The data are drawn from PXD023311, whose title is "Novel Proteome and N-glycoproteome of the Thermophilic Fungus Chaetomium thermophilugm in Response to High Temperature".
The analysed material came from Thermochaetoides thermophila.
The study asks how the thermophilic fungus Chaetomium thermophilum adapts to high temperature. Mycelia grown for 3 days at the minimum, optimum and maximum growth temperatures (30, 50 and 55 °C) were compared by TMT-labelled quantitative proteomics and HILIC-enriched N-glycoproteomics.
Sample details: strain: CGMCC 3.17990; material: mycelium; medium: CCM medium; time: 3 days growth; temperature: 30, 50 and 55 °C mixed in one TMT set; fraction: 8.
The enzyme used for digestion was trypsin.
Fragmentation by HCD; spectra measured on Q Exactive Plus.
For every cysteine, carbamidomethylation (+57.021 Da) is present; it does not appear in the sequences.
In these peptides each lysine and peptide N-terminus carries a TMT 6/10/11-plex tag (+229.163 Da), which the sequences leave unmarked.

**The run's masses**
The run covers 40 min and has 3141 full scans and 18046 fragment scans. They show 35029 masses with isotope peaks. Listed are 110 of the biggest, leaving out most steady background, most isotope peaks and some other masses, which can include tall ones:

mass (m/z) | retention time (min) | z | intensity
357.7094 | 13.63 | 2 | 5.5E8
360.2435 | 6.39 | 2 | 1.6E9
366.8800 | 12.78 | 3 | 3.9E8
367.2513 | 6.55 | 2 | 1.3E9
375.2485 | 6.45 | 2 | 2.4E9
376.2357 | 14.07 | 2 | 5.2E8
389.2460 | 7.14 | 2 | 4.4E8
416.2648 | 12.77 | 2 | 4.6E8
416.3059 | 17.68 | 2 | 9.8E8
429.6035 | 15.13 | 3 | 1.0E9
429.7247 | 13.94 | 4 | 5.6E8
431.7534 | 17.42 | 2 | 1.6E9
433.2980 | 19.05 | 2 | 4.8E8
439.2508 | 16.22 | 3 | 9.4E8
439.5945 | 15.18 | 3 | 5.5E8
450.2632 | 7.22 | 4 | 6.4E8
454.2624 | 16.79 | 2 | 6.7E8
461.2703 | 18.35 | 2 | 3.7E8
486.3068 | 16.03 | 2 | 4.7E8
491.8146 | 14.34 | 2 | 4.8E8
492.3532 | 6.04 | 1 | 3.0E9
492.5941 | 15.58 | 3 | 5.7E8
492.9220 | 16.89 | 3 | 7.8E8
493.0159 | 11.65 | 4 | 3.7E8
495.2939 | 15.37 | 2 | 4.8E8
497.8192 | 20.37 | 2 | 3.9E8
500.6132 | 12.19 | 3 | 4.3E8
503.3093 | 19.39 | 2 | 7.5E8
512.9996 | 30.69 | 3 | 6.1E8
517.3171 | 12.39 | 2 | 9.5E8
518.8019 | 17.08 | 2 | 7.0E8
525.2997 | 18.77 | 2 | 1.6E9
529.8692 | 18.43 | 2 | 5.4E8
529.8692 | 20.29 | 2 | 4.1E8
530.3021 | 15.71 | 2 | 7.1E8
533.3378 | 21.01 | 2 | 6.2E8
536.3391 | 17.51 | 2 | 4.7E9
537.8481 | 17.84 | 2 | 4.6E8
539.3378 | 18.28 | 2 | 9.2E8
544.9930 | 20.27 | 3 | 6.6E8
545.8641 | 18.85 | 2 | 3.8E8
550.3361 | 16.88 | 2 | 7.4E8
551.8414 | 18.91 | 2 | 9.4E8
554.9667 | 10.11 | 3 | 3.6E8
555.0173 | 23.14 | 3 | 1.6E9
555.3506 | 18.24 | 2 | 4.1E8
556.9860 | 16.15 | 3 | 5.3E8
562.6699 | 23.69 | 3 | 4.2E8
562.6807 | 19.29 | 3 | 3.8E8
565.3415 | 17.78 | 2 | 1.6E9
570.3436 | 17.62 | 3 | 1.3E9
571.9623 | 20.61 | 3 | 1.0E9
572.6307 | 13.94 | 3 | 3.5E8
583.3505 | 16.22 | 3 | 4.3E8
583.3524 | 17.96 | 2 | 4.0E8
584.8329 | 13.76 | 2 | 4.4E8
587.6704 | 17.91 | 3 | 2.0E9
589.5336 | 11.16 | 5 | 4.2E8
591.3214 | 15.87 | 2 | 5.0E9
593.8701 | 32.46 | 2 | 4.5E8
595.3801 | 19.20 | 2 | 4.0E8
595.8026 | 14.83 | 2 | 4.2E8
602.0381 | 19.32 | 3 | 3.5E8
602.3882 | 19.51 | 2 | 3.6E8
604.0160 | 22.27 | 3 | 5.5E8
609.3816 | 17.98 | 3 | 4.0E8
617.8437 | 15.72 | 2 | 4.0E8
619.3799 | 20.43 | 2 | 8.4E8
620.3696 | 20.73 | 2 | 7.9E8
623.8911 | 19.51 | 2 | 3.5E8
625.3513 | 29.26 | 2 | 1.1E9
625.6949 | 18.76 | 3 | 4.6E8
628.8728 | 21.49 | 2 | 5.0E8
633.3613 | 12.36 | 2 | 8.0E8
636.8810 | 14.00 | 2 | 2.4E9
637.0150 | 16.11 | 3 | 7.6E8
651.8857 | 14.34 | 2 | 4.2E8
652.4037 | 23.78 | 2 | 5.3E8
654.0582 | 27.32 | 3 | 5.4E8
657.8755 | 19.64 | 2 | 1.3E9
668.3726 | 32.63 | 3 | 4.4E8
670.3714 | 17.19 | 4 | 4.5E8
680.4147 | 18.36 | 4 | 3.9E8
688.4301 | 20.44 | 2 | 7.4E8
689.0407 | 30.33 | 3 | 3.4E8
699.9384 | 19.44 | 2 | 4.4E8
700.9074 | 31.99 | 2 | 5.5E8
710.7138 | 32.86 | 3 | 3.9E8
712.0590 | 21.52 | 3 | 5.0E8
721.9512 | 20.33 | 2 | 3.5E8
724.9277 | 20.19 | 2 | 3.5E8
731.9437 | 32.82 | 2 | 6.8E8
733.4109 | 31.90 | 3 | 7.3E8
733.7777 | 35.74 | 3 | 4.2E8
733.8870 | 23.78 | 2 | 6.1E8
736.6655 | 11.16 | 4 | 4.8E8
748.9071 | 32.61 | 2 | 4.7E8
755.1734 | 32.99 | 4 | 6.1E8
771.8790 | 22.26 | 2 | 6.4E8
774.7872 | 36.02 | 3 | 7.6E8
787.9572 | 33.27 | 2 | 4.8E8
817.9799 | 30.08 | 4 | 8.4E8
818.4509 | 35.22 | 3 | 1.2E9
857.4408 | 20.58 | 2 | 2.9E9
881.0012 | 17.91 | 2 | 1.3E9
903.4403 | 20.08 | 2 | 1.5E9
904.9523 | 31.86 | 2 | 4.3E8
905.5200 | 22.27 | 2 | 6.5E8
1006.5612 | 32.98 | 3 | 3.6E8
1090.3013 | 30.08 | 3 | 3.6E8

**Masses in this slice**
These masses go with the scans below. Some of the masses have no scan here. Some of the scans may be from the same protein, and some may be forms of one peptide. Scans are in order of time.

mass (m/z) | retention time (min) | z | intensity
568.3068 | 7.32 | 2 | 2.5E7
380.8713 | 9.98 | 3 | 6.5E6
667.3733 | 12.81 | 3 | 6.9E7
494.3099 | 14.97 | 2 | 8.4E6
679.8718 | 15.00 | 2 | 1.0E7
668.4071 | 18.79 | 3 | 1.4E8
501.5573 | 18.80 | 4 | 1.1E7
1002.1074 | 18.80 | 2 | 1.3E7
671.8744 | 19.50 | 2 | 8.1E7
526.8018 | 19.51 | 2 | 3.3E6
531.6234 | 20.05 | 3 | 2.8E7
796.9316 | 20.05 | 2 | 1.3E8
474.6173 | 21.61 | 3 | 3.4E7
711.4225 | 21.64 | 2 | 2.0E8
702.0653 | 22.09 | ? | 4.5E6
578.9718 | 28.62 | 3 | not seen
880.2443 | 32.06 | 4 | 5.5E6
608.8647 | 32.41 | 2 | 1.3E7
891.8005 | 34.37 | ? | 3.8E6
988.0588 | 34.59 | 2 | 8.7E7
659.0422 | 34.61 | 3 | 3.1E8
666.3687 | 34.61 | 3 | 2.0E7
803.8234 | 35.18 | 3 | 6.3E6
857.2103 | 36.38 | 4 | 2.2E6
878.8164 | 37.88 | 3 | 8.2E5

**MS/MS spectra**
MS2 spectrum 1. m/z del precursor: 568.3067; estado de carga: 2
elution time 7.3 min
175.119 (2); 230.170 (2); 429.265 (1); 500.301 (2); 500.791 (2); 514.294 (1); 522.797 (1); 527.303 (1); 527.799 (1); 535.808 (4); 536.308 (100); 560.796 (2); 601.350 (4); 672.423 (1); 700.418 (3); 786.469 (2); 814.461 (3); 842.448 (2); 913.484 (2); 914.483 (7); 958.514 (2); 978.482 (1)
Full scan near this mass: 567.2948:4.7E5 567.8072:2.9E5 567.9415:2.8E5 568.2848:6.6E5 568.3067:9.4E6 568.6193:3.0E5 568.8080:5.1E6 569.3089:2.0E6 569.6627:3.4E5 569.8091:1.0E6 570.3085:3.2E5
Assigned peaks:
| m/z | ion |
|---|---|
| 175.12 | y1 |
| 429.27 | b3 |
| 500.30 | b4 |
| 601.35 | b5 |
| 700.42 | b6 |
| 814.46 | b7 |
| 672.42 | a6 |
| 786.47 | a7 |
| 536.31 | p-64^2+ |
| 230.17 | tag ion |
Likeliest peptide: GAAATVNM[+15.9949]R
Probability correct: 90%
Not ruled out: none found
Source protein: fumarate hydratase (CTHT_0012530, G0S168, Chaetomium thermophilum)

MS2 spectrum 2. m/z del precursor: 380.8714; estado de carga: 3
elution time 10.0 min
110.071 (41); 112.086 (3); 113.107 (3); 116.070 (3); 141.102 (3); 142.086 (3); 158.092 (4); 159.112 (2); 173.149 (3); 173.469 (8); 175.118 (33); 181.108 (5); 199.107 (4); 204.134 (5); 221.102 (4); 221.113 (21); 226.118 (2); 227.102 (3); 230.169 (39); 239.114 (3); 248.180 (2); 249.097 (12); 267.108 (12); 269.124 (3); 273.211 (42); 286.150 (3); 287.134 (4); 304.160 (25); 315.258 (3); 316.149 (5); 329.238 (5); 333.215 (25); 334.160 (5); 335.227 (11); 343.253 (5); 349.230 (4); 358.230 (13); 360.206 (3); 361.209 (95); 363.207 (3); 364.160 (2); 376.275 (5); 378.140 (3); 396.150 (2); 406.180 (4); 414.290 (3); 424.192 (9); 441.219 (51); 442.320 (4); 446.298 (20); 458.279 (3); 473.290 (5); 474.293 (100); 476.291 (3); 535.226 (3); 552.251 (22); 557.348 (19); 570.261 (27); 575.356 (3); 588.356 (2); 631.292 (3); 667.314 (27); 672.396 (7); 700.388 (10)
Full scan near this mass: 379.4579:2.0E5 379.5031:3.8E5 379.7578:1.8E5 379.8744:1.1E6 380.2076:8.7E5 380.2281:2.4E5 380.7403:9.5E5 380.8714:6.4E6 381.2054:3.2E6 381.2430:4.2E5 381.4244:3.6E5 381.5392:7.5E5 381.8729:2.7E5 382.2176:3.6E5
Assigned peaks:
| m/z | ion |
|---|---|
| 175.12 | y1 |
| 304.16 | y2 |
| 441.22 | y3 |
| 221.11 | y3^2+ |
| 570.26 | y4 |
| 667.31 | y5 |
| 334.16 | y5^2+ |
| 361.21 | b1 |
| 474.29 | b2 |
| 700.39 | b4 |
| 158.09 | y1-17 |
| 286.15 | y2-18 |
| 287.13 | y2-17 |
| 424.19 | y3-17 |
| 552.25 | y4-18 |
| 333.22 | a1 |
| 446.30 | a2 |
| 672.40 | a4 |
| 199.11 | int(PE-28) |
| 227.10 | int(PE) |
| 239.11 | int(EH-28) |
| 249.10 | int(EH-18) |
| 267.11 | int(EH) |
| 364.16 | int(PEH) |
| 378.14 | int(EHE-18) |
| 396.15 | int(EHE) |
| 110.07 | imm. H |
| 112.09 | imm. R-17 |
| 230.17 | tag ion |
Likeliest peptide: MLPEHER
Probability correct: 99%
Not ruled out: none found
Source protein: Uncharacterized protein (CTHT_0007650, G0RYR7, Chaetomium thermophilum)

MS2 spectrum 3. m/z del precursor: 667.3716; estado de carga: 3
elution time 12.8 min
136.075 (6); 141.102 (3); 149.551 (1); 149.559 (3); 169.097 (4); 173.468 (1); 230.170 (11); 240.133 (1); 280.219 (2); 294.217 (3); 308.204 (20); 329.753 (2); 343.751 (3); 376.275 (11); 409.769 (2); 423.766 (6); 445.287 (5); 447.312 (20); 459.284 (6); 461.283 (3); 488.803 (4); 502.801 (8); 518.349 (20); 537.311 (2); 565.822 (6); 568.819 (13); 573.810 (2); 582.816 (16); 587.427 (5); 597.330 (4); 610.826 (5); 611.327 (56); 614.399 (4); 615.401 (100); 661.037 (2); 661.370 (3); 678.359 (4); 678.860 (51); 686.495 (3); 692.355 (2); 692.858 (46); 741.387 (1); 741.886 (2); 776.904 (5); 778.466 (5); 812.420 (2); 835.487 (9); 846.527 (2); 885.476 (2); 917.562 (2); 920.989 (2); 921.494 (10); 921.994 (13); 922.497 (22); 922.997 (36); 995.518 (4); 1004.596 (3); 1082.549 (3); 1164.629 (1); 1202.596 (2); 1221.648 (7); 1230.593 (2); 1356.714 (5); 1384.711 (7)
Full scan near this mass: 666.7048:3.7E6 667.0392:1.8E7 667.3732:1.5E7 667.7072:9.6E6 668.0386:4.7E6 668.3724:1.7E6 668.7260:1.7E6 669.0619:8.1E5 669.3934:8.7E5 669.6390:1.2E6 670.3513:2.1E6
Assigned peaks:
| m/z | ion |
|---|---|
| 376.28 | y1 |
| 447.31 | y2 |
| 518.35 | y3 |
| 615.40 | y4 |
| 308.20 | y4^2+ |
| 778.47 | y5 |
| 835.49 | y6 |
| 995.52 | y7 |
| 1082.55 | y8 |
| 587.43 | b1 |
| 294.22 | b1^2+ |
| 686.50 | b2 |
| 343.75 | b2^2+ |
| 846.53 | b3 |
| 423.77 | b3^2+ |
| 917.56 | b4 |
| 459.28 | b4^2+ |
| 1004.60 | b5 |
| 502.80 | b5^2+ |
| 1164.63 | b6 |
| 582.82 | b6^2+ |
| 1221.65 | b7 |
| 611.33 | b7^2+ |
| 1384.71 | b8 |
| 692.86 | b8^2+ |
| 741.39 | b9^2+ |
| 776.90 | b10^2+ |
| 812.42 | b11^2+ |
| 573.81 | b6-18^2+ |
| 1356.71 | a8 |
| 661.04 | p-18^3+ |
| 661.37 | p-17^3+ |
| 141.10 | int(PA-28) |
| 169.10 | int(PA) |
| 240.13 | int(PAA) |
| 136.08 | imm. Y |
| 230.17 | tag ion |
| 741.89 | b9^2+ M+1 |
Likeliest peptide: KVCASCGYPAAK with an M+1 precursor
Probability correct: 99%
Not ruled out: none found
Source protein: Ribosomal protein L37 (CTHT_0011850, G0S101, Chaetomium thermophilum)

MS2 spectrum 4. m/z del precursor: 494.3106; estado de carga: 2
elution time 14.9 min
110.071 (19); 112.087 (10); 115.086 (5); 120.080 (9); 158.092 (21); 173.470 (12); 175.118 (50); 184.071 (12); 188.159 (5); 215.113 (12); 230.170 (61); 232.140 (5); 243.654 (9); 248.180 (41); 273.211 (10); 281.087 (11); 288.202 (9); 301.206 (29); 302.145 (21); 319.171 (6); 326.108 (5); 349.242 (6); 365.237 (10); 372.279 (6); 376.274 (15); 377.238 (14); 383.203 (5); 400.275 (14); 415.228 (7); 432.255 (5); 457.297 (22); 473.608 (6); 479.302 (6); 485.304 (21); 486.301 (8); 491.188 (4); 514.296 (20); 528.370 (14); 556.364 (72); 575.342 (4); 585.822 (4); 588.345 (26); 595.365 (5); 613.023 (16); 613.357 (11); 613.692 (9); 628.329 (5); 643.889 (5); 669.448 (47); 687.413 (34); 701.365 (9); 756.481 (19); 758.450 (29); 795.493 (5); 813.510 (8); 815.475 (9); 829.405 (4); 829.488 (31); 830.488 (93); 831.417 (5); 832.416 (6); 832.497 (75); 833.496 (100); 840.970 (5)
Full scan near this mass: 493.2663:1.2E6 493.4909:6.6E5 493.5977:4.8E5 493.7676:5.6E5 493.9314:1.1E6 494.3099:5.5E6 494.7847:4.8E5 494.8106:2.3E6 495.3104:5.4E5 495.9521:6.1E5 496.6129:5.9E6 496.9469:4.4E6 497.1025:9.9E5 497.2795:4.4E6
Assigned peaks:
| m/z | ion |
|---|---|
| 175.12 | y1 |
| 232.14 | y2 |
| 319.17 | y3 |
| 432.26 | y4 |
| 588.35 | y6 |
| 687.41 | y7 |
| 301.21 | b1 |
| 400.28 | b2 |
| 457.30 | b3 |
| 556.36 | b4 |
| 669.45 | b5 |
| 756.48 | b6 |
| 158.09 | y1-17 |
| 215.11 | y2-17 |
| 302.15 | y3-17 |
| 415.23 | y4-17 |
| 514.30 | y5-17 |
| 795.49 | b7-18 |
| 273.21 | a1 |
| 372.28 | a2 |
| 528.37 | a4 |
| 485.30 | p-18^2+ |
| 112.09 | imm. R-17 |
| 230.17 | tag ion |
Likeliest peptide: AVGVLSGR
Probability correct: 99%
Not ruled out: none found
Source protein: Exocyst complex protein EXO70 (CTHT_0034090, G0S641, Chaetomium thermophilum)

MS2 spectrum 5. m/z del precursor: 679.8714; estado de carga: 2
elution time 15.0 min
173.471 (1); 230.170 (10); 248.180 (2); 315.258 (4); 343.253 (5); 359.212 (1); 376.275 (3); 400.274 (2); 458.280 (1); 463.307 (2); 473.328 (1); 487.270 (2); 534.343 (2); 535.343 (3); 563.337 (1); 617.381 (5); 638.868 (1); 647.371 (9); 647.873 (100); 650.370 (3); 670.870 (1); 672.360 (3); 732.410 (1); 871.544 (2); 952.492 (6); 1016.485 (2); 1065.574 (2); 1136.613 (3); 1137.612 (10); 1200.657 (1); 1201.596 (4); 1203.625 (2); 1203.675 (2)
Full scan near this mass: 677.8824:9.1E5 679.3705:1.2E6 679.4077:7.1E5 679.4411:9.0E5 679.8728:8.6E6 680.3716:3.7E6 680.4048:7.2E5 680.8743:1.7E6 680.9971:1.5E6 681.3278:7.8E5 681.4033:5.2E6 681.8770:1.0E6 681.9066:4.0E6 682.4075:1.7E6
Assigned peaks:
| m/z | ion |
|---|---|
| 376.28 | y1 |
| 463.31 | y2 |
| 534.34 | y3 |
| 1016.49 | y7 |
| 343.25 | b1 |
| 400.27 | b2 |
| 563.34 | b3 |
| 617.38 | y4-64 |
| 732.41 | y5-64 |
| 952.49 | y7-64 |
| 315.26 | a1 |
| 535.34 | a3 |
| 647.87 | p-64^2+ |
| 670.87 | p-18^2+ |
| 230.17 | tag ion |
Likeliest peptide: IGYDM[+15.9949]ASK
Probability correct: 90%
Not ruled out: none found
Source protein: fumarate hydratase (CTHT_0012530, G0S168, Chaetomium thermophilum)

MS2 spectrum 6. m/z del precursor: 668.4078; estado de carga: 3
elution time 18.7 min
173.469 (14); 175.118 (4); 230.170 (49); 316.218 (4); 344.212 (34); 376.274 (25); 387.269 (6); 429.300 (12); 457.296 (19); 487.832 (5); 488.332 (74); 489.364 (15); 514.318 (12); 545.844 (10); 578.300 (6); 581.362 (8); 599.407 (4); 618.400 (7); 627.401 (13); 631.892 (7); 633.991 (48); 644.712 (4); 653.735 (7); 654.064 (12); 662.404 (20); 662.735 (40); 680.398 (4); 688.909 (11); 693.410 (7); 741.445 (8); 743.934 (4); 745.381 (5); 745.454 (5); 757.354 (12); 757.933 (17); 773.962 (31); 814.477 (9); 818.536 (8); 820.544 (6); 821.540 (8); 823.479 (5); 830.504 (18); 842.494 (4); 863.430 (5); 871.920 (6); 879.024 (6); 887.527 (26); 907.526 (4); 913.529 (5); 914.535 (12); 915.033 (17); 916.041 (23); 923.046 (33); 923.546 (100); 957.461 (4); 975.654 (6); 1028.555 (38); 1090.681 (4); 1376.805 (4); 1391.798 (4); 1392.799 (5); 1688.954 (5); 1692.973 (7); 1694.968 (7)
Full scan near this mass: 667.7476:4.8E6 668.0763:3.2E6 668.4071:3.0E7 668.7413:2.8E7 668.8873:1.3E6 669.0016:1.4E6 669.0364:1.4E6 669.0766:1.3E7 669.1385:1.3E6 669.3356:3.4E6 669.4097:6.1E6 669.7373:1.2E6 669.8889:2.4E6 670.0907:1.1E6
Assigned peaks:
| m/z | ion |
|---|---|
| 376.27 | y1 |
| 489.36 | y2 |
| 618.40 | y3 |
| 975.65 | y4 |
| 488.33 | y4^2+ |
| 1090.68 | y5 |
| 545.84 | y5^2+ |
| 581.36 | y6^2+ |
| 631.89 | y7^2+ |
| 1376.81 | y8 |
| 688.91 | y8^2+ |
| 745.45 | y9^2+ |
| 773.96 | y10^2+ |
| 830.50 | y11^2+ |
| 344.21 | b1 |
| 457.30 | b2 |
| 514.32 | b3 |
| 627.40 | b4 |
| 741.45 | b5 |
| 842.49 | b6 |
| 913.53 | b7 |
| 1028.56 | b8 |
| 693.41 | b9^2+ |
| 757.93 | b10^2+ |
| 814.48 | b11^2+ |
| 680.40 | y8-17^2+ |
| 316.22 | a1 |
| 429.30 | a2 |
| 599.41 | a4 |
| 662.40 | p-18^3+ |
| 662.74 | p-17^3+ |
| 230.17 | tag ion |
Likeliest peptide: NIGLNTADKEIK
Probability correct: 99%
Not ruled out: none found
Source protein: RNA recognition motif-containing protein (CTHT_0044440, G0S940, Chaetomium thermophilum)

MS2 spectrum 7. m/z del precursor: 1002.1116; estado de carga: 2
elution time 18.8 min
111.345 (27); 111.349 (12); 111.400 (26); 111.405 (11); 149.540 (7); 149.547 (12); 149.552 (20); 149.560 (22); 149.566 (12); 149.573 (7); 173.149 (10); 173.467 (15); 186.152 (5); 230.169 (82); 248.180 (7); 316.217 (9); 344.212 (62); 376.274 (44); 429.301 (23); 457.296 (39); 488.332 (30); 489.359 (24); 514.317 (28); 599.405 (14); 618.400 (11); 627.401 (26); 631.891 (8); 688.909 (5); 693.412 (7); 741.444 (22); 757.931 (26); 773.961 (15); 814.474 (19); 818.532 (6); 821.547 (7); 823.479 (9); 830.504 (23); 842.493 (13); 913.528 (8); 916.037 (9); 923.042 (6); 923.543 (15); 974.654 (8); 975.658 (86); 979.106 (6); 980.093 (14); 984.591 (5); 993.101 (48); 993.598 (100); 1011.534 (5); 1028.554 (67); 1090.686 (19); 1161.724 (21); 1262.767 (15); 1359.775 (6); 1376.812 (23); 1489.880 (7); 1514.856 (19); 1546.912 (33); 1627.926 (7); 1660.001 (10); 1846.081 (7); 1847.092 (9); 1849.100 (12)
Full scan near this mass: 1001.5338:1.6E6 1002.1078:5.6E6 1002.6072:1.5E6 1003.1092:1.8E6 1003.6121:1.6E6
Same neutral mass as scan 6, at another charge and at about the same time. Shared peaks include scan 6's y3, y4, y5, y7^2+, y8, y8^2+, y10^2+ and y11^2+.
Assigned peaks:
| m/z | ion |
|---|---|
| 376.27 | y1 |
| 489.36 | y2 |
| 618.40 | y3 |
| 975.66 | y4 |
| 1090.69 | y5 |
| 1161.72 | y6 |
| 1262.77 | y7 |
| 631.89 | y7^2+ |
| 1376.81 | y8 |
| 688.91 | y8^2+ |
| 1546.91 | y10 |
| 773.96 | y10^2+ |
| 1660.00 | y11 |
| 830.50 | y11^2+ |
| 344.21 | b1 |
| 457.30 | b2 |
| 514.32 | b3 |
| 627.40 | b4 |
| 741.44 | b5 |
| 842.49 | b6 |
| 913.53 | b7 |
| 1028.55 | b8 |
| 693.41 | b9^2+ |
| 1514.86 | b10 |
| 757.93 | b10^2+ |
| 1627.93 | b11 |
| 814.47 | b11^2+ |
| 1359.78 | y8-17 |
| 1011.53 | b8-17 |
| 316.22 | a1 |
| 429.30 | a2 |
| 599.41 | a4 |
| 993.10 | p-18^2+ |
| 993.60 | p-17^2+ |
| 230.17 | tag ion |
Likeliest peptide: NIGLNTADKEIK
Probability correct: 99%
Not ruled out: none found
Source protein: RNA recognition motif-containing protein (CTHT_0044440, G0S940, Chaetomium thermophilum)

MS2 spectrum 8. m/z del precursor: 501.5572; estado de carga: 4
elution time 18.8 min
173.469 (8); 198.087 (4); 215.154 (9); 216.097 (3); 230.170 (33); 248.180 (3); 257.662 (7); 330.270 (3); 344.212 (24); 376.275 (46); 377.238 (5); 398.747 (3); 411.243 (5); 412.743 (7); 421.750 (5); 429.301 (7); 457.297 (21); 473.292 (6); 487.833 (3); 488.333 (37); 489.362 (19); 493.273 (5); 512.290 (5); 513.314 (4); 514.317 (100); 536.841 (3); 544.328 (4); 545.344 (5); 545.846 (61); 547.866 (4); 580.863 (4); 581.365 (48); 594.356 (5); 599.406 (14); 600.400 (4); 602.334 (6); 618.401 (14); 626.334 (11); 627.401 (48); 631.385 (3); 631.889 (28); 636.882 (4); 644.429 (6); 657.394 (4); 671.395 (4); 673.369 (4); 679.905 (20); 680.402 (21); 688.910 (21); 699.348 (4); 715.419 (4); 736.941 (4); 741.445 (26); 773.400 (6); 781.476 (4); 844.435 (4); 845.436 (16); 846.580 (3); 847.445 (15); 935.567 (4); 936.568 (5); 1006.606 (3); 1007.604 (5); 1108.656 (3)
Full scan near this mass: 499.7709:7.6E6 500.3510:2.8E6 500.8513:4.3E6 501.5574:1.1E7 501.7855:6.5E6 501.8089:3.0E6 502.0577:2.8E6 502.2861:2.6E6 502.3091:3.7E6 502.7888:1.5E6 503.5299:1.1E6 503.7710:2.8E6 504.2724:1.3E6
Same neutral mass as scan 6, in a different charge state and at about the same time. Shared peaks include that scan's y1, y2, y3, y4^2+, y5^2+, y6^2+, y7^2+ and y8^2+.
Assigned peaks:
| m/z | ion |
|---|---|
| 376.28 | y1 |
| 489.36 | y2 |
| 618.40 | y3 |
| 488.33 | y4^2+ |
| 545.85 | y5^2+ |
| 581.37 | y6^2+ |
| 631.89 | y7^2+ |
| 688.91 | y8^2+ |
| 344.21 | b1 |
| 457.30 | b2 |
| 514.32 | b3 |
| 627.40 | b4 |
| 741.45 | b5 |
| 536.84 | y5-18^2+ |
| 679.91 | y8-18^2+ |
| 680.40 | y8-17^2+ |
| 736.94 | y9-17^2+ |
| 429.30 | a2 |
| 599.41 | a4 |
| 198.09 | int(NT-18) |
| 216.10 | int(NT) |
| 473.29 | int(DK) |
| 544.33 | int(ADK) |
| 602.33 | int(DKE) |
| 673.37 | int(ADKE) |
| 715.42 | int(DKEI) |
| 230.17 | tag ion |
Likeliest peptide: NIGLNTADKEIK
Probability correct: 99%
Not ruled out: none found
Source protein: RNA recognition motif-containing protein (CTHT_0044440, G0S940, Chaetomium thermophilum)

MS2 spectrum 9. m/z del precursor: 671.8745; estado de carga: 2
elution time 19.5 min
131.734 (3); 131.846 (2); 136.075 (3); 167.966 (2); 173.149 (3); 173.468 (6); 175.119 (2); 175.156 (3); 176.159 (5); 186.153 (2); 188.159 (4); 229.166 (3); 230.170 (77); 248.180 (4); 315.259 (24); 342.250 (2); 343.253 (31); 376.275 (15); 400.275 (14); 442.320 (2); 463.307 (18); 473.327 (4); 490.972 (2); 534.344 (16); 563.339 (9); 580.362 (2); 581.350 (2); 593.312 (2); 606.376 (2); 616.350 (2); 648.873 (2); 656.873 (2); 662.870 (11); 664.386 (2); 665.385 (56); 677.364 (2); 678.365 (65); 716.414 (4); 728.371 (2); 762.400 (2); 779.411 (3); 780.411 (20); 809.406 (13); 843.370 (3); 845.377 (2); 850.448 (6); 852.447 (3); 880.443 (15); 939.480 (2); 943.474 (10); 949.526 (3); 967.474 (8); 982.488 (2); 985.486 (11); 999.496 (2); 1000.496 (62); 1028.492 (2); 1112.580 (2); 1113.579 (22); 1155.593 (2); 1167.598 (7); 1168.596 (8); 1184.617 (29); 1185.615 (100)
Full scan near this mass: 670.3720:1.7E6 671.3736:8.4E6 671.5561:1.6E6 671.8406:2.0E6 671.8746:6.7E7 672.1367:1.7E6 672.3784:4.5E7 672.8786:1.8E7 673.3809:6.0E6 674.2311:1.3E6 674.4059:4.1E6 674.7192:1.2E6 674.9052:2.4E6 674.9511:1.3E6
Compared with scan 5, the neutral mass is about 15.99 Da lighter. Shared peaks include that scan's b1, b2, b3, y1, y2 and y3. Shifted by that mass: that scan's y7 to 1000.50.
Assigned peaks:
| m/z | ion |
|---|---|
| 376.28 | y1 |
| 463.31 | y2 |
| 534.34 | y3 |
| 665.39 | y4 |
| 780.41 | y5 |
| 943.47 | y6 |
| 1000.50 | y7 |
| 343.25 | b1 |
| 400.28 | b2 |
| 563.34 | b3 |
| 678.37 | b4 |
| 809.41 | b5 |
| 880.44 | b6 |
| 967.47 | b7 |
| 762.40 | y5-18 |
| 982.49 | y7-18 |
| 315.26 | a1 |
| 852.45 | a6 |
| 939.48 | a7 |
| 662.87 | p-18^2+ |
| 136.08 | imm. Y |
| 230.17 | tag ion |
Likeliest peptide: IGYDMASK
Probability correct: 99%
Not ruled out: none found
Source protein: fumarate hydratase (CTHT_0012530, G0S168, Chaetomium thermophilum)
Likely co-fragmented peptide: LGSEYAVYGR (2+, m/z 672.36): y1 175.12, b4 616.35, y6 728.37, b5 779.41, b6 850.45, b8 1112.58

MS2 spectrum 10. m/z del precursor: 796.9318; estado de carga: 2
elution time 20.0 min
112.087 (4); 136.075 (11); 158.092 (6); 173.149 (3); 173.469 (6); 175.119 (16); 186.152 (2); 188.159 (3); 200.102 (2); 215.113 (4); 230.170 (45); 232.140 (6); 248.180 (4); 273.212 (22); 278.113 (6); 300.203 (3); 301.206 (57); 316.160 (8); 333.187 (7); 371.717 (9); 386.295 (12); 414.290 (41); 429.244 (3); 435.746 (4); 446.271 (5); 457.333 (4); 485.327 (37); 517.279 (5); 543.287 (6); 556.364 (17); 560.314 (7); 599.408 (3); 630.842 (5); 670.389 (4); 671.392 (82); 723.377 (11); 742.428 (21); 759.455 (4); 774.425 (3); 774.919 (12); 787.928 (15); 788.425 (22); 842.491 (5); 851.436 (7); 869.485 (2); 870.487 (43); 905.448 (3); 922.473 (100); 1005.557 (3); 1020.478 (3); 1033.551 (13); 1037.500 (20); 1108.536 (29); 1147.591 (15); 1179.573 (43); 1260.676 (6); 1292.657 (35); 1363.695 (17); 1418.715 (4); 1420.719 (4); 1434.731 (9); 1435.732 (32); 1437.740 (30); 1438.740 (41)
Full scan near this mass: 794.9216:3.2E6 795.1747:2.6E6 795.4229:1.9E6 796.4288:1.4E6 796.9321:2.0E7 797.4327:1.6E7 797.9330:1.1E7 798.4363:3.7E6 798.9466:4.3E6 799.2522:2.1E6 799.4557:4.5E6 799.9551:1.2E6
Assigned peaks:
| m/z | ion |
|---|---|
| 175.12 | y1 |
| 232.14 | y2 |
| 333.19 | y3 |
| 446.27 | y4 |
| 560.31 | y5 |
| 723.38 | y6 |
| 851.44 | y7 |
| 922.47 | y8 |
| 1037.50 | y9 |
| 1108.54 | y10 |
| 1179.57 | y11 |
| 1292.66 | y12 |
| 301.21 | b1 |
| 414.29 | b2 |
| 485.33 | b3 |
| 556.36 | b4 |
| 671.39 | b5 |
| 742.43 | b6 |
| 870.49 | b7 |
| 1033.55 | b8 |
| 1147.59 | b9 |
| 1260.68 | b10 |
| 158.09 | y1-17 |
| 215.11 | y2-17 |
| 316.16 | y3-17 |
| 429.24 | y4-17 |
| 543.29 | y5-17 |
| 905.45 | y8-17 |
| 1020.48 | y9-17 |
| 273.21 | a1 |
| 386.30 | a2 |
| 457.33 | a3 |
| 842.49 | a7 |
| 1005.56 | a8 |
| 787.93 | p-18^2+ |
| 788.43 | p-17^2+ |
| 200.10 | int(AQ) |
| 278.11 | int(YN) |
| 112.09 | imm. R-17 |
| 136.08 | imm. Y |
| 230.17 | tag ion |
Likeliest peptide: ALAADAQYNLTGR
Probability correct: 99%
Not ruled out: none found
Source protein: RNA recognition motif-containing protein (CTHT_0044440, G0S940, Chaetomium thermophilum)

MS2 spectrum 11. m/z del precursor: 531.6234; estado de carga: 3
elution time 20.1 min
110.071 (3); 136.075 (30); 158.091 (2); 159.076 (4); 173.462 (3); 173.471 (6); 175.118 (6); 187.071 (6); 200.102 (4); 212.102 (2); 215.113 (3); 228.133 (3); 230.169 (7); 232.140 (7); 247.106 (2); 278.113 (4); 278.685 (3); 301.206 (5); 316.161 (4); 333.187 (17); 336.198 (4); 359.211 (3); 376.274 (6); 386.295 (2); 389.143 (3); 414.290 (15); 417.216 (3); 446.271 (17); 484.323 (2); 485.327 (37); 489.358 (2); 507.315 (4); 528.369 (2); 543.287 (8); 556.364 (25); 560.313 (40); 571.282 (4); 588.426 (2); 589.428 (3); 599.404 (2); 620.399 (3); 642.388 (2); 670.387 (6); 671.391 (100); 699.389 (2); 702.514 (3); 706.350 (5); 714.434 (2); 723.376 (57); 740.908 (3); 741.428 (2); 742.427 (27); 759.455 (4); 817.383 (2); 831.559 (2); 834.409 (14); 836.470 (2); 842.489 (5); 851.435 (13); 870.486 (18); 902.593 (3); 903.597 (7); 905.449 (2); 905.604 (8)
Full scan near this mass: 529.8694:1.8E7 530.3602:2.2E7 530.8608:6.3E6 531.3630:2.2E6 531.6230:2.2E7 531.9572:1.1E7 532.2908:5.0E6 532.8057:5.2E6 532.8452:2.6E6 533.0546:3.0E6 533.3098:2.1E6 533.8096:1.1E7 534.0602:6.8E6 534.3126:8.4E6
The same neutral mass as scan 10, in a different charge state and at about the same time. The peaks in common include that scan's b7, y1, y2, y3, y4, y5, y6 and y7.
Assigned peaks:
| m/z | ion |
|---|---|
| 175.12 | y1 |
| 232.14 | y2 |
| 333.19 | y3 |
| 446.27 | y4 |
| 560.31 | y5 |
| 723.38 | y6 |
| 851.44 | y7 |
| 301.21 | b1 |
| 414.29 | b2 |
| 485.33 | b3 |
| 556.36 | b4 |
| 671.39 | b5 |
| 742.43 | b6 |
| 870.49 | b7 |
| 158.09 | y1-17 |
| 215.11 | y2-17 |
| 316.16 | y3-17 |
| 543.29 | y5-17 |
| 706.35 | y6-17 |
| 834.41 | y7-17 |
| 417.22 | y7-18^2+ |
| 905.45 | y8-17 |
| 386.30 | a2 |
| 528.37 | a4 |
| 714.43 | a6 |
| 842.49 | a7 |
| 159.08 | int(TG) |
| 187.07 | int(AD) |
| 200.10 | int(AQ) |
| 228.13 | int(NL) |
| 278.11 | int(YN) |
| 136.08 | imm. Y |
| 230.17 | tag ion |
Likeliest peptide: ALAADAQYNLTGR
Probability correct: 99%
Not ruled out: none found
Source protein: RNA recognition motif-containing protein (CTHT_0044440, G0S940, Chaetomium thermophilum)

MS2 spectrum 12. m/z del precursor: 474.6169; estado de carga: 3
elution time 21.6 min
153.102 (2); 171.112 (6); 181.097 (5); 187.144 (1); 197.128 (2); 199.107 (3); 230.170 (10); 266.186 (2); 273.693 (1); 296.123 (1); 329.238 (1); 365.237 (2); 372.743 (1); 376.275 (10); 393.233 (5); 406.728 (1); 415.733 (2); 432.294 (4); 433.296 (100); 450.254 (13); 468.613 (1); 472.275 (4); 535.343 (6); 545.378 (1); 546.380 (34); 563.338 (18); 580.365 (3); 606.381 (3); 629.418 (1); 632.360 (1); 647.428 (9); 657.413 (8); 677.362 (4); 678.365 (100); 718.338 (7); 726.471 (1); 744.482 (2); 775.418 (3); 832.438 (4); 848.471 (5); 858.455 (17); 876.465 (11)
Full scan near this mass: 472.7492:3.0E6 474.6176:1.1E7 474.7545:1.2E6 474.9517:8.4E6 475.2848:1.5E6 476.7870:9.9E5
Assigned peaks:
| m/z | ion |
|---|---|
| 376.28 | y1 |
| 433.30 | y2 |
| 546.38 | y3 |
| 273.69 | y3^2+ |
| 647.43 | y4 |
| 744.48 | y5 |
| 372.74 | y5^2+ |
| 393.23 | b1 |
| 450.25 | b2 |
| 563.34 | b3 |
| 678.37 | b4 |
| 775.42 | b5 |
| 876.47 | b6 |
| 629.42 | y4-18 |
| 726.47 | y5-18 |
| 858.46 | b6-18 |
| 365.24 | a1 |
| 535.34 | a3 |
| 848.47 | a6 |
| 468.61 | p-18^3+ |
| 171.11 | int(GL) |
| 181.10 | int(PT-18) |
| 199.11 | int(PT) |
| 230.17 | tag ion |
Likeliest peptide: YGLDPTIGK
Probability correct: 99%
Not ruled out: none found
Source protein: fumarate hydratase (CTHT_0012530, G0S168, Chaetomium thermophilum)

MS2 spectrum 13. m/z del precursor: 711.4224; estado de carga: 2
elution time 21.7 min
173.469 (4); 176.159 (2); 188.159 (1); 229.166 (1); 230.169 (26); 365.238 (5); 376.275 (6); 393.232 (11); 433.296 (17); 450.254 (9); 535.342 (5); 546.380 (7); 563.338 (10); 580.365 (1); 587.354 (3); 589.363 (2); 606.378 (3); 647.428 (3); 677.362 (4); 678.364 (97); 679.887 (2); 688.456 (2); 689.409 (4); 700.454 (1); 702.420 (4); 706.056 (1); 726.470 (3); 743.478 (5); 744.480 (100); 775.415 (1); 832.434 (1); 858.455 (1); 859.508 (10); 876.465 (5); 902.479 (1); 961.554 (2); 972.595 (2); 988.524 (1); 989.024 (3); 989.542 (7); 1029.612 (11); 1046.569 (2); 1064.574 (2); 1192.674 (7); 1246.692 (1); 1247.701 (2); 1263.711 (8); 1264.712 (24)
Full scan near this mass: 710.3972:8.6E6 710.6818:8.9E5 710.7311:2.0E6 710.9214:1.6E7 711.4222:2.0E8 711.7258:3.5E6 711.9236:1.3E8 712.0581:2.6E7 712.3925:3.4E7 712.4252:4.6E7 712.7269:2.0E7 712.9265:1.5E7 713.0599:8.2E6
The same neutral mass as scan 12, at another charge and at about the same time. Recurring here: scan 12's b4, b5, b6, y1, y2, y3, y4 and y5.
Assigned peaks:
| m/z | ion |
|---|---|
| 376.28 | y1 |
| 433.30 | y2 |
| 546.38 | y3 |
| 647.43 | y4 |
| 744.48 | y5 |
| 859.51 | y6 |
| 972.60 | y7 |
| 1029.61 | y8 |
| 393.23 | b1 |
| 450.25 | b2 |
| 563.34 | b3 |
| 678.36 | b4 |
| 775.42 | b5 |
| 876.47 | b6 |
| 989.54 | b7 |
| 1046.57 | b8 |
| 726.47 | y5-18 |
| 858.46 | b6-18 |
| 365.24 | a1 |
| 535.34 | a3 |
| 961.55 | a7 |
| 702.42 | p-18^2+ |
| 230.17 | tag ion |
Likeliest peptide: YGLDPTIGK
Probability correct: 99%
Not ruled out: none found
Source protein: fumarate hydratase (CTHT_0012530, G0S168, Chaetomium thermophilum)

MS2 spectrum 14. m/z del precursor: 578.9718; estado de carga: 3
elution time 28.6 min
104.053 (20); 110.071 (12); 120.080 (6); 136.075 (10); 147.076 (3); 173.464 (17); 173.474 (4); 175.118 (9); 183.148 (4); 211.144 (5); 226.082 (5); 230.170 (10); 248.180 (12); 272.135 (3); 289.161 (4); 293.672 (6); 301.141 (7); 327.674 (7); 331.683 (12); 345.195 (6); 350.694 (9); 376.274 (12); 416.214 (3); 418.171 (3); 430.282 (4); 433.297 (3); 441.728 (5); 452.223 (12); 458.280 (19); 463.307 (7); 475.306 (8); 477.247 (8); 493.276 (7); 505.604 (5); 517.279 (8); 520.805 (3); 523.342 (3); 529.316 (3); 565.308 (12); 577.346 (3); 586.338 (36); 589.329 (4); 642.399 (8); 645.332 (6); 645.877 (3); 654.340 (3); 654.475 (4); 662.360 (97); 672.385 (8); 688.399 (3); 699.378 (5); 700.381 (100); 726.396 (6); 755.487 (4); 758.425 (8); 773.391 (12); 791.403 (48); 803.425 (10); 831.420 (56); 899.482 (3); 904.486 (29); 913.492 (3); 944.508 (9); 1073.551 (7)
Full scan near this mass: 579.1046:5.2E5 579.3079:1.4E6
Assigned peaks:
| m/z | ion |
|---|---|
| 175.12 | y1 |
| 289.16 | y2 |
| 452.22 | y3 |
| 565.31 | y4 |
| 662.36 | y5 |
| 331.68 | y5^2+ |
| 791.40 | y6 |
| 904.49 | y7 |
| 345.20 | b1 |
| 458.28 | b2 |
| 586.34 | b3 |
| 700.38 | b4 |
| 831.42 | b5 |
| 944.51 | b6 |
| 1073.55 | b7 |
| 272.14 | y2-17 |
| 645.33 | y5-17 |
| 773.39 | y6-18 |
| 430.28 | a2 |
| 672.39 | a4 |
| 803.43 | a5 |
| 183.15 | int(PL-28) |
| 211.14 | int(PL) |
| 104.05 | imm. M |
| 136.08 | imm. Y |
| 230.17 | tag ion |
Likeliest peptide: DIQNMIEPLYNR
Probability correct: 99%
Not ruled out: none found
Source protein: Exocyst complex protein EXO70 (CTHT_0034090, G0S641, Chaetomium thermophilum)

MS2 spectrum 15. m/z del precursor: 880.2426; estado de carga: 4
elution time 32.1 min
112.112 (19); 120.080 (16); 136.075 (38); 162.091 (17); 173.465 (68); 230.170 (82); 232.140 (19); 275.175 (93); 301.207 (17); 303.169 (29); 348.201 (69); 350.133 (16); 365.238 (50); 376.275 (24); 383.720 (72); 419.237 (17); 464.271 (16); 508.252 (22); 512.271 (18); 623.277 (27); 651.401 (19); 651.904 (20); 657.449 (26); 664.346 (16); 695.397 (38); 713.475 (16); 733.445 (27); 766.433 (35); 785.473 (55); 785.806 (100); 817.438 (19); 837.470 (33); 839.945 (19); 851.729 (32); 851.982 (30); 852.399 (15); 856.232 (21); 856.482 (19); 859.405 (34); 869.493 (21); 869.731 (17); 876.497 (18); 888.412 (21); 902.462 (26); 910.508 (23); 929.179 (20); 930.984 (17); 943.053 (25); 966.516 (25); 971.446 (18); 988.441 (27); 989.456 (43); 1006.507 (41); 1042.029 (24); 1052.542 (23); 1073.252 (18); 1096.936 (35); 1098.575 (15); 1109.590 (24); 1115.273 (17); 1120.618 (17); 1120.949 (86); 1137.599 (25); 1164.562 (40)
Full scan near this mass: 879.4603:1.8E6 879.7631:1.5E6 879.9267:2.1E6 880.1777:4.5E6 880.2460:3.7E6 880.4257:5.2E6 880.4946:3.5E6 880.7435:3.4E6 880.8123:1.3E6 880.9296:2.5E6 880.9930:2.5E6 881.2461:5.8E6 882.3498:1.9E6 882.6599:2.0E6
Assigned peaks: nothing assigned
Likeliest peptide: unidentified

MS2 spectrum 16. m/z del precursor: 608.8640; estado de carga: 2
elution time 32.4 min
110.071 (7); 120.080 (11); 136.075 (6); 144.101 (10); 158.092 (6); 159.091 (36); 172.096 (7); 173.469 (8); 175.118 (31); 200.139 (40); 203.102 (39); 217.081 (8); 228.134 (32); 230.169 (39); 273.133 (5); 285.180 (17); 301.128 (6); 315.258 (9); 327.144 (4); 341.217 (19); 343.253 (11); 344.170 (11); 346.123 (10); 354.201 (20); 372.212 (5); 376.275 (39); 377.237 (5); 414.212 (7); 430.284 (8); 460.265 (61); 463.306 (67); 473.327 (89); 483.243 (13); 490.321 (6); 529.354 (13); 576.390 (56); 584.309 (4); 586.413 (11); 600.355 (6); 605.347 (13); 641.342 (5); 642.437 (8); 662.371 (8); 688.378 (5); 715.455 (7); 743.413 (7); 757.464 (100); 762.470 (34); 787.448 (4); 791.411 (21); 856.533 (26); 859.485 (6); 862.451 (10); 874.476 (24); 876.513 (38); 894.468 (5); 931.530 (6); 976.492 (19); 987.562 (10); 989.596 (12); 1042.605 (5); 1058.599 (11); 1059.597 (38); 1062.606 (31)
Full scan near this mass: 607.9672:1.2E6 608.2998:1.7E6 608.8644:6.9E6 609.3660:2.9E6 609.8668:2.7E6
Assigned peaks:
| m/z | ion |
|---|---|
| 175.12 | y1 |
| 460.27 | y3 |
| 688.38 | y5 |
| 787.45 | y6 |
| 874.48 | y7 |
| 343.25 | b1 |
| 430.28 | b2 |
| 529.35 | b3 |
| 642.44 | b4 |
| 757.46 | b5 |
| 856.53 | b6 |
| 1042.61 | b7 |
| 158.09 | y1-17 |
| 344.17 | y2-17 |
| 315.26 | a1 |
| 600.36 | p-17^2+ |
| 159.09 | imm. W |
| 230.17 | tag ion |
Likeliest peptide: LSVLDVWR
Probability correct: 99%
Not ruled out: none found
Source protein: Exocyst complex protein EXO70 (CTHT_0034090, G0S641, Chaetomium thermophilum)

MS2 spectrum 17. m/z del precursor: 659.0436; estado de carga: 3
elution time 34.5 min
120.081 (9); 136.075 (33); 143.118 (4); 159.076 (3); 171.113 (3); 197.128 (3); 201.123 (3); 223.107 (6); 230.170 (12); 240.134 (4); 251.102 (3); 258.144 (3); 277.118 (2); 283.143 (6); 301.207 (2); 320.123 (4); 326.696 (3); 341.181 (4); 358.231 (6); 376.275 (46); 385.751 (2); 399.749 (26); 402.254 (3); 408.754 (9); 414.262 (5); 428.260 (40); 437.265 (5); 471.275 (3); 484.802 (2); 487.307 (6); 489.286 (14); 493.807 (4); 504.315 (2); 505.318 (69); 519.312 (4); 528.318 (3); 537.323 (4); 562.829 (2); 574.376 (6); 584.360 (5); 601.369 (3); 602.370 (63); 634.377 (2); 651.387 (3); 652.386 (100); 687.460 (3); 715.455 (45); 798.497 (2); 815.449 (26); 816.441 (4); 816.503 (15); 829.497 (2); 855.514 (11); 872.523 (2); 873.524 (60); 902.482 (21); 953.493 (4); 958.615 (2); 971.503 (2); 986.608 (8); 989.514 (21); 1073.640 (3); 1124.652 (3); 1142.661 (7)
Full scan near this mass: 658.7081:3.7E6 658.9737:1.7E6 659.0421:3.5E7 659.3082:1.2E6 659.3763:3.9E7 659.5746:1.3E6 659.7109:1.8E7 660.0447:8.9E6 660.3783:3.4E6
Assigned peaks:
| m/z | ion |
|---|---|
| 376.28 | y1 |
| 505.32 | y2 |
| 652.39 | y3 |
| 326.70 | y3^2+ |
| 815.45 | y4 |
| 902.48 | y5 |
| 989.51 | y6 |
| 301.21 | b1 |
| 402.25 | b2 |
| 489.29 | b3 |
| 602.37 | b4 |
| 715.46 | b5 |
| 816.50 | b6 |
| 873.52 | b7 |
| 986.61 | b8 |
| 1073.64 | b9 |
| 487.31 | y2-18 |
| 634.38 | y3-18 |
| 971.50 | y6-18 |
| 471.28 | b3-18 |
| 584.36 | b4-18 |
| 798.50 | b6-18 |
| 855.51 | b7-18 |
| 1142.66 | b10-18 |
| 574.38 | a4 |
| 687.46 | a5 |
| 958.62 | a8 |
| 143.12 | int(GL-28) |
| 159.08 | int(TG) |
| 171.11 | int(GL) |
| 201.12 | int(SL) |
| 223.11 | int(SY-28) |
| 240.13 | int(GLS-18) |
| 251.10 | int(SY) |
| 258.14 | int(GLS) |
| 277.12 | int(FE) |
| 120.08 | imm. F |
| 136.08 | imm. Y |
| 230.17 | tag ion |
Likeliest peptide: ATSLLTGLSSYFEK
Probability correct: 99%
Not ruled out: none found
Source protein: RNA recognition motif-containing protein (CTHT_0044440, G0S940, Chaetomium thermophilum)

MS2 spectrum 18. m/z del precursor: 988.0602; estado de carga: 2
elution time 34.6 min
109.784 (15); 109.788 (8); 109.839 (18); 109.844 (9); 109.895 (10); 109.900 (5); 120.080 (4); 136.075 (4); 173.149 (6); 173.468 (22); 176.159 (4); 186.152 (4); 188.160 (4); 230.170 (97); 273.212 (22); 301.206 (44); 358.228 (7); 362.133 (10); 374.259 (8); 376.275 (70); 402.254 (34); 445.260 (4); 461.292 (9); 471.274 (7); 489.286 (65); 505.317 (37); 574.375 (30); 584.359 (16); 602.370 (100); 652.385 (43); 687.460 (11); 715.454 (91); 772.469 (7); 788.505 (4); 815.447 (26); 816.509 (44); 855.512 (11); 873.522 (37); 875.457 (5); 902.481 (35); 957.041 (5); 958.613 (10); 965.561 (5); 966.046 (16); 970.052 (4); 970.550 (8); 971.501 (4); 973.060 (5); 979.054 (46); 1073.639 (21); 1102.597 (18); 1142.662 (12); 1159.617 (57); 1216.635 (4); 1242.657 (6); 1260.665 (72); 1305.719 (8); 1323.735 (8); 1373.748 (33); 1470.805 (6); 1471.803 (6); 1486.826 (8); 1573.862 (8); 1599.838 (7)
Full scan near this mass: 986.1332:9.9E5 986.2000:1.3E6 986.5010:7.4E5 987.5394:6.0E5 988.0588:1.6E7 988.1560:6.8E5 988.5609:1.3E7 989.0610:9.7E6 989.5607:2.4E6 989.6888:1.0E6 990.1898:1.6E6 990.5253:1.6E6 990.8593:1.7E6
The same neutral mass as scan 17, at another charge and at about the same time. Shared peaks include that scan's b5, b7, b9, y1, y2, y3, y4 and y5.
Assigned peaks:
| m/z | ion |
|---|---|
| 376.28 | y1 |
| 505.32 | y2 |
| 652.39 | y3 |
| 815.45 | y4 |
| 902.48 | y5 |
| 1102.60 | y7 |
| 1159.62 | y8 |
| 1260.67 | y9 |
| 1373.75 | y10 |
| 1486.83 | y11 |
| 1573.86 | y12 |
| 301.21 | b1 |
| 402.25 | b2 |
| 489.29 | b3 |
| 602.37 | b4 |
| 715.45 | b5 |
| 873.52 | b7 |
| 1073.64 | b9 |
| 1323.74 | b11 |
| 1470.81 | b12 |
| 1599.84 | b13 |
| 971.50 | y6-18 |
| 1242.66 | y9-18 |
| 471.27 | b3-18 |
| 584.36 | b4-18 |
| 855.51 | b7-18 |
| 1142.66 | b10-18 |
| 1305.72 | b11-18 |
| 273.21 | a1 |
| 374.26 | a2 |
| 461.29 | a3 |
| 574.38 | a4 |
| 687.46 | a5 |
| 979.05 | p-18^2+ |
| 120.08 | imm. F |
| 136.08 | imm. Y |
| 230.17 | tag ion |
| 1471.80 | b12 M+1 |
Likeliest peptide: ATSLLTGLSSYFEK
Probability correct: 99%
Not ruled out: none found
Source protein: RNA recognition motif-containing protein (CTHT_0044440, G0S940, Chaetomium thermophilum)

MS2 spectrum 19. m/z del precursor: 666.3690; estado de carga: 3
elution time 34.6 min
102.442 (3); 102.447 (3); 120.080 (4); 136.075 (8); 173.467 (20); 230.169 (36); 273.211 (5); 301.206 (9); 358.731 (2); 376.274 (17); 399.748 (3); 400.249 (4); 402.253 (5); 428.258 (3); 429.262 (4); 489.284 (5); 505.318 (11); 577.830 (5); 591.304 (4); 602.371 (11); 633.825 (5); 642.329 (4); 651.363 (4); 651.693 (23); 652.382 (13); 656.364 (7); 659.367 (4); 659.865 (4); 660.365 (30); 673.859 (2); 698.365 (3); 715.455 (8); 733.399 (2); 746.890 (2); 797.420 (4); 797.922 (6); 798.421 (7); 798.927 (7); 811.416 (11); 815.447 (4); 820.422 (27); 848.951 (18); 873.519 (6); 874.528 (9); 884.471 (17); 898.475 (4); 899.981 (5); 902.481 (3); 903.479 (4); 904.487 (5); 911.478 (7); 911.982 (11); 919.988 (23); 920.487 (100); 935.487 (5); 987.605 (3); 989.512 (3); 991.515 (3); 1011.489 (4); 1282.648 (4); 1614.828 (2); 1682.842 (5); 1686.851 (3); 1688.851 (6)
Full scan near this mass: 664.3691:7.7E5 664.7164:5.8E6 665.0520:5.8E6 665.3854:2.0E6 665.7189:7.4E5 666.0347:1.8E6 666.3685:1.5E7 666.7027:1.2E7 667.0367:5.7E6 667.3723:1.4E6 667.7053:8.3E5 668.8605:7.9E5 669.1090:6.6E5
Assigned peaks: nothing assigned
Likeliest peptide: not identified

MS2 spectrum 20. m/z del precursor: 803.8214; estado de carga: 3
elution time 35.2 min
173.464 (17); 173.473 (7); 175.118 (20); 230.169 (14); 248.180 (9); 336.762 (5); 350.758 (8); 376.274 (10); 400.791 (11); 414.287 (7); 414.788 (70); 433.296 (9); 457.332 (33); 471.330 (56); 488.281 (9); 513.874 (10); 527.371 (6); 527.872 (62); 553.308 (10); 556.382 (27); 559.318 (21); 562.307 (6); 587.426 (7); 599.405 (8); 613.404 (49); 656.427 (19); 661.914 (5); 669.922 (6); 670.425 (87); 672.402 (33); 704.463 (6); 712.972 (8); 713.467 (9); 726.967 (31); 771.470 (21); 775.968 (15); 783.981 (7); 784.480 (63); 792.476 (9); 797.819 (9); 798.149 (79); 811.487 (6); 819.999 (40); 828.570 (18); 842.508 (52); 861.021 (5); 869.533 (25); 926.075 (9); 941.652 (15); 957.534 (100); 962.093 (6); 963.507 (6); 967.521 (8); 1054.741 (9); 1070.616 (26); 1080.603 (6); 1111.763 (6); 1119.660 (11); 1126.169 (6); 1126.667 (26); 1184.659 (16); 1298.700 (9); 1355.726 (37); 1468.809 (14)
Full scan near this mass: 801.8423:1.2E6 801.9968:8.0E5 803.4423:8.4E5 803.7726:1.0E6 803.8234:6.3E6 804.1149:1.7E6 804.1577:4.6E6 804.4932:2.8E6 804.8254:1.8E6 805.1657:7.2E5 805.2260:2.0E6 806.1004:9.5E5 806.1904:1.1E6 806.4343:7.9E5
Assigned peaks:
| m/z | ion |
|---|---|
| 175.12 | y1 |
| 488.28 | y4 |
| 559.32 | y5 |
| 672.40 | y6 |
| 771.47 | y7 |
| 842.51 | y8 |
| 957.53 | y9 |
| 1070.62 | y10 |
| 1184.66 | y11 |
| 1298.70 | y12 |
| 1355.73 | y13 |
| 1468.81 | y14 |
| 587.43 | b1 |
| 350.76 | b2^2+ |
| 828.57 | b3 |
| 414.79 | b3^2+ |
| 941.65 | b4 |
| 471.33 | b4^2+ |
| 1054.74 | b5 |
| 527.87 | b5^2+ |
| 1111.76 | b6 |
| 556.38 | b6^2+ |
| 613.40 | b7^2+ |
| 670.43 | b8^2+ |
| 726.97 | b9^2+ |
| 784.48 | b10^2+ |
| 820.00 | b11^2+ |
| 869.53 | b12^2+ |
| 926.08 | b13^2+ |
| 661.91 | b8-17^2+ |
| 775.97 | b10-17^2+ |
| 811.49 | b11-17^2+ |
| 861.02 | b12-17^2+ |
| 797.82 | p-18^3+ |
| 798.15 | p-17^3+ |
| 230.17 | tag ion |
Likeliest peptide: KLQILGNNIDAVLAAIER
Probability correct: 99%
Not ruled out: none found
Source protein: Exocyst complex protein EXO70 (CTHT_0034090, G0S641, Chaetomium thermophilum)

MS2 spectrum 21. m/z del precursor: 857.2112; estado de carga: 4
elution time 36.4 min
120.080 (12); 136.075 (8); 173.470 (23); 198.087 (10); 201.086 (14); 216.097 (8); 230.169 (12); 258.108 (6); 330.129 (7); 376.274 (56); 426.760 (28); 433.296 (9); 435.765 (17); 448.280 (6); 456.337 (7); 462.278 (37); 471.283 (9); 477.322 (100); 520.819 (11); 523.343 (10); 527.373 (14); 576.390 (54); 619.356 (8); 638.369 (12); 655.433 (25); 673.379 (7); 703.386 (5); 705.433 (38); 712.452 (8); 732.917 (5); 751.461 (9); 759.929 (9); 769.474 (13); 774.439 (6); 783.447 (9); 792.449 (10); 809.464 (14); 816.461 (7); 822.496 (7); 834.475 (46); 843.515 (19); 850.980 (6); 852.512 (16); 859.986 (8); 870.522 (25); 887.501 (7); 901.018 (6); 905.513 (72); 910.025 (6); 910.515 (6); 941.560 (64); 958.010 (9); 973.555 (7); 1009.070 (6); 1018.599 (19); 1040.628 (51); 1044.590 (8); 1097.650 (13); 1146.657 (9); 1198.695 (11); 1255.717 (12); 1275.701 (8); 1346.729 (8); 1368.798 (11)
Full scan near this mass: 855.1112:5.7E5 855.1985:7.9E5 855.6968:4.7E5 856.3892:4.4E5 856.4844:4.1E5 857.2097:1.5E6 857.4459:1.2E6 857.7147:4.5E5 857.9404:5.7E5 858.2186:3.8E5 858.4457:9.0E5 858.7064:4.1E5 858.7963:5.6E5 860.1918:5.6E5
Assigned peaks:
| m/z | ion |
|---|---|
| 376.27 | y1 |
| 477.32 | y2 |
| 576.39 | y3 |
| 705.43 | y4 |
| 834.48 | y5 |
| 905.51 | y6 |
| 1018.60 | y7 |
| 1146.66 | y8 |
| 1275.70 | y9 |
| 1346.73 | y10 |
| 456.34 | b2 |
| 527.37 | b3 |
| 655.43 | b4 |
| 712.45 | b5 |
| 769.47 | b6 |
| 870.52 | b7 |
| 941.56 | b8 |
| 1040.63 | b9 |
| 1097.65 | b10 |
| 1198.70 | b11 |
| 1255.72 | b12 |
| 1368.80 | b13 |
| 816.46 | y5-18 |
| 887.50 | y6-18 |
| 751.46 | b6-18 |
| 852.51 | b7-18 |
| 198.09 | int(NT-18) |
| 201.09 | int(AE) |
| 216.10 | int(NT) |
| 258.11 | int(EQ) |
| 330.13 | int(AEE) |
| 120.08 | imm. F |
| 136.08 | imm. Y |
| 230.17 | tag ion |
Likeliest peptide: LLAQGGTAVGTGINTYEGFAEQIAEEVTK
Probability correct: 99%
Not ruled out: none found
Source protein: fumarate hydratase (CTHT_0012530, G0S168, Chaetomium thermophilum)

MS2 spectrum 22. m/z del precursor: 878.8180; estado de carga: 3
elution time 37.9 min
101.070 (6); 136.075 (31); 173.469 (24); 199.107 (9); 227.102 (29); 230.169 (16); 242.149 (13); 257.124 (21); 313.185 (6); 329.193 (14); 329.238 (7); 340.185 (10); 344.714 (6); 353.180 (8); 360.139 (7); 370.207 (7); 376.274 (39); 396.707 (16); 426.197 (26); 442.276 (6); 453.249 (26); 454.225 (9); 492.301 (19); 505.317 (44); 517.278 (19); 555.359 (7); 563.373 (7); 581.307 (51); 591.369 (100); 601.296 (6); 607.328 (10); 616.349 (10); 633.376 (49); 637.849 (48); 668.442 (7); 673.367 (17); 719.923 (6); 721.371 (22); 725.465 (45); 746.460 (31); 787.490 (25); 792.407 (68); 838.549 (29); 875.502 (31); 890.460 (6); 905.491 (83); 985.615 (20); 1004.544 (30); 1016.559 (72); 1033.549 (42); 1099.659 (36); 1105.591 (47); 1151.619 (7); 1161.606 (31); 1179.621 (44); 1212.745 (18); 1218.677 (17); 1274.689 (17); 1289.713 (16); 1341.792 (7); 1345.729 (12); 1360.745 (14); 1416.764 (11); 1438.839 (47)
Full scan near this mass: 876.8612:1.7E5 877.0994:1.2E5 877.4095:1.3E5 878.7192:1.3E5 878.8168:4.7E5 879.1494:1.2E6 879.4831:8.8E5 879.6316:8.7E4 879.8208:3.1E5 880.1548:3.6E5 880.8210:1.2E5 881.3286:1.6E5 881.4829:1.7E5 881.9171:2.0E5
Assigned peaks:
| m/z | ion |
|---|---|
| 376.27 | y1 |
| 505.32 | y2 |
| 633.38 | y3 |
| 746.46 | y4 |
| 875.50 | y5 |
| 1004.54 | y6 |
| 1105.59 | y7 |
| 1218.68 | y8 |
| 1289.71 | y9 |
| 1360.75 | y10 |
| 607.33 | b3 |
| 721.37 | b4 |
| 792.41 | b5 |
| 905.49 | b6 |
| 1033.55 | b7 |
| 1161.61 | b8 |
| 1274.69 | b9 |
| 1345.73 | b10 |
| 1416.76 | b11 |
| 616.35 | y3-17 |
| 313.19 | int(ALQ) |
| 360.14 | int(TEE) |
| 370.21 | int(LQQ) |
| 101.07 | imm. Q |
| 230.17 | tag ion |
Likeliest peptide: TFENALQQLAALTEELQEK
Probability correct: 99%
Not ruled out: none found
Source protein: Putative exocyst complex component sec10 protein (CTHT_0059750, G0SEU6, Chaetomium thermophilum)

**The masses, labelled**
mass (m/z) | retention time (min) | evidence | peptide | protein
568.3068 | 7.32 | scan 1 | GAAATVNM[+15.9949]R | fumarate hydratase (G0S168)
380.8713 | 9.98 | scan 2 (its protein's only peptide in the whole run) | MLPEHER | Uncharacterized protein (G0RYR7) (rests on one peptide)
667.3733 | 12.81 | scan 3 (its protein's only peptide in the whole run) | KVCASCGYPAAK with an M+1 precursor | Ribosomal protein L37 (G0S101) (rests on one peptide)
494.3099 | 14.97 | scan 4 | AVGVLSGR | Exocyst complex protein EXO70 (G0S641)
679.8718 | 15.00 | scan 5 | IGYDM[+15.9949]ASK | fumarate hydratase (G0S168)
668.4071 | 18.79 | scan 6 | NIGLNTADKEIK | RNA recognition motif-containing protein (G0S940)
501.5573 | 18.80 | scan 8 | NIGLNTADKEIK | RNA recognition motif-containing protein (G0S940)
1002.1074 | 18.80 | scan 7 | NIGLNTADKEIK | RNA recognition motif-containing protein (G0S940)
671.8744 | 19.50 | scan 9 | IGYDMASK | fumarate hydratase (G0S168)
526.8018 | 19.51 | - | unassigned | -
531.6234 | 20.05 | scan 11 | ALAADAQYNLTGR | RNA recognition motif-containing protein (G0S940)
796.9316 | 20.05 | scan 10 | ALAADAQYNLTGR | RNA recognition motif-containing protein (G0S940)
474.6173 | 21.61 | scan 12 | YGLDPTIGK | fumarate hydratase (G0S168)
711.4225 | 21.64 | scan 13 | YGLDPTIGK | fumarate hydratase (G0S168)
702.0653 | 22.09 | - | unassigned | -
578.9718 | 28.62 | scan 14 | DIQNMIEPLYNR | Exocyst complex protein EXO70 (G0S641)
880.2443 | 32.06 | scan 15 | unassigned | -
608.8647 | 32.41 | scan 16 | LSVLDVWR | Exocyst complex protein EXO70 (G0S641)
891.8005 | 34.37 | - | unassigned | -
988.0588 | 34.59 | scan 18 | ATSLLTGLSSYFEK | RNA recognition motif-containing protein (G0S940)
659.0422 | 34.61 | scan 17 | ATSLLTGLSSYFEK | RNA recognition motif-containing protein (G0S940)
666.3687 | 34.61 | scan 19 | unassigned | -
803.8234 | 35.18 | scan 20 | KLQILGNNIDAVLAAIER | Exocyst complex protein EXO70 (G0S641)
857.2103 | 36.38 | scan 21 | LLAQGGTAVGTGINTYEGFAEQIAEEVTK | fumarate hydratase (G0S168)
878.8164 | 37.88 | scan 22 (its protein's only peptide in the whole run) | TFENALQQLAALTEELQEK | Putative exocyst complex component sec10 protein (G0SEU6) (rests on one peptide)

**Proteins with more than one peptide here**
- Scans 1, 5, 9, 12, 13 and 21: 4 peptides of fumarate hydratase (CTHT_0012530, G0S168, Chaetomium thermophilum). These scans cover residues 129-146, 301-329 and 493-500 of its 544 residues.
- Scans 4, 14, 16 and 20: 4 peptides of Exocyst complex protein EXO70 (CTHT_0034090, G0S641, Chaetomium thermophilum). These scans cover residues 2-9, 64-81, 502-509 and 606-617 of its 648 residues.
- Scans 6, 7, 8, 10, 11, 17 and 18: 3 peptides of RNA recognition motif-containing protein (CTHT_0044440, G0S940, Chaetomium thermophilum). These scans cover residues 9-20 and 158-184 of its 266 residues.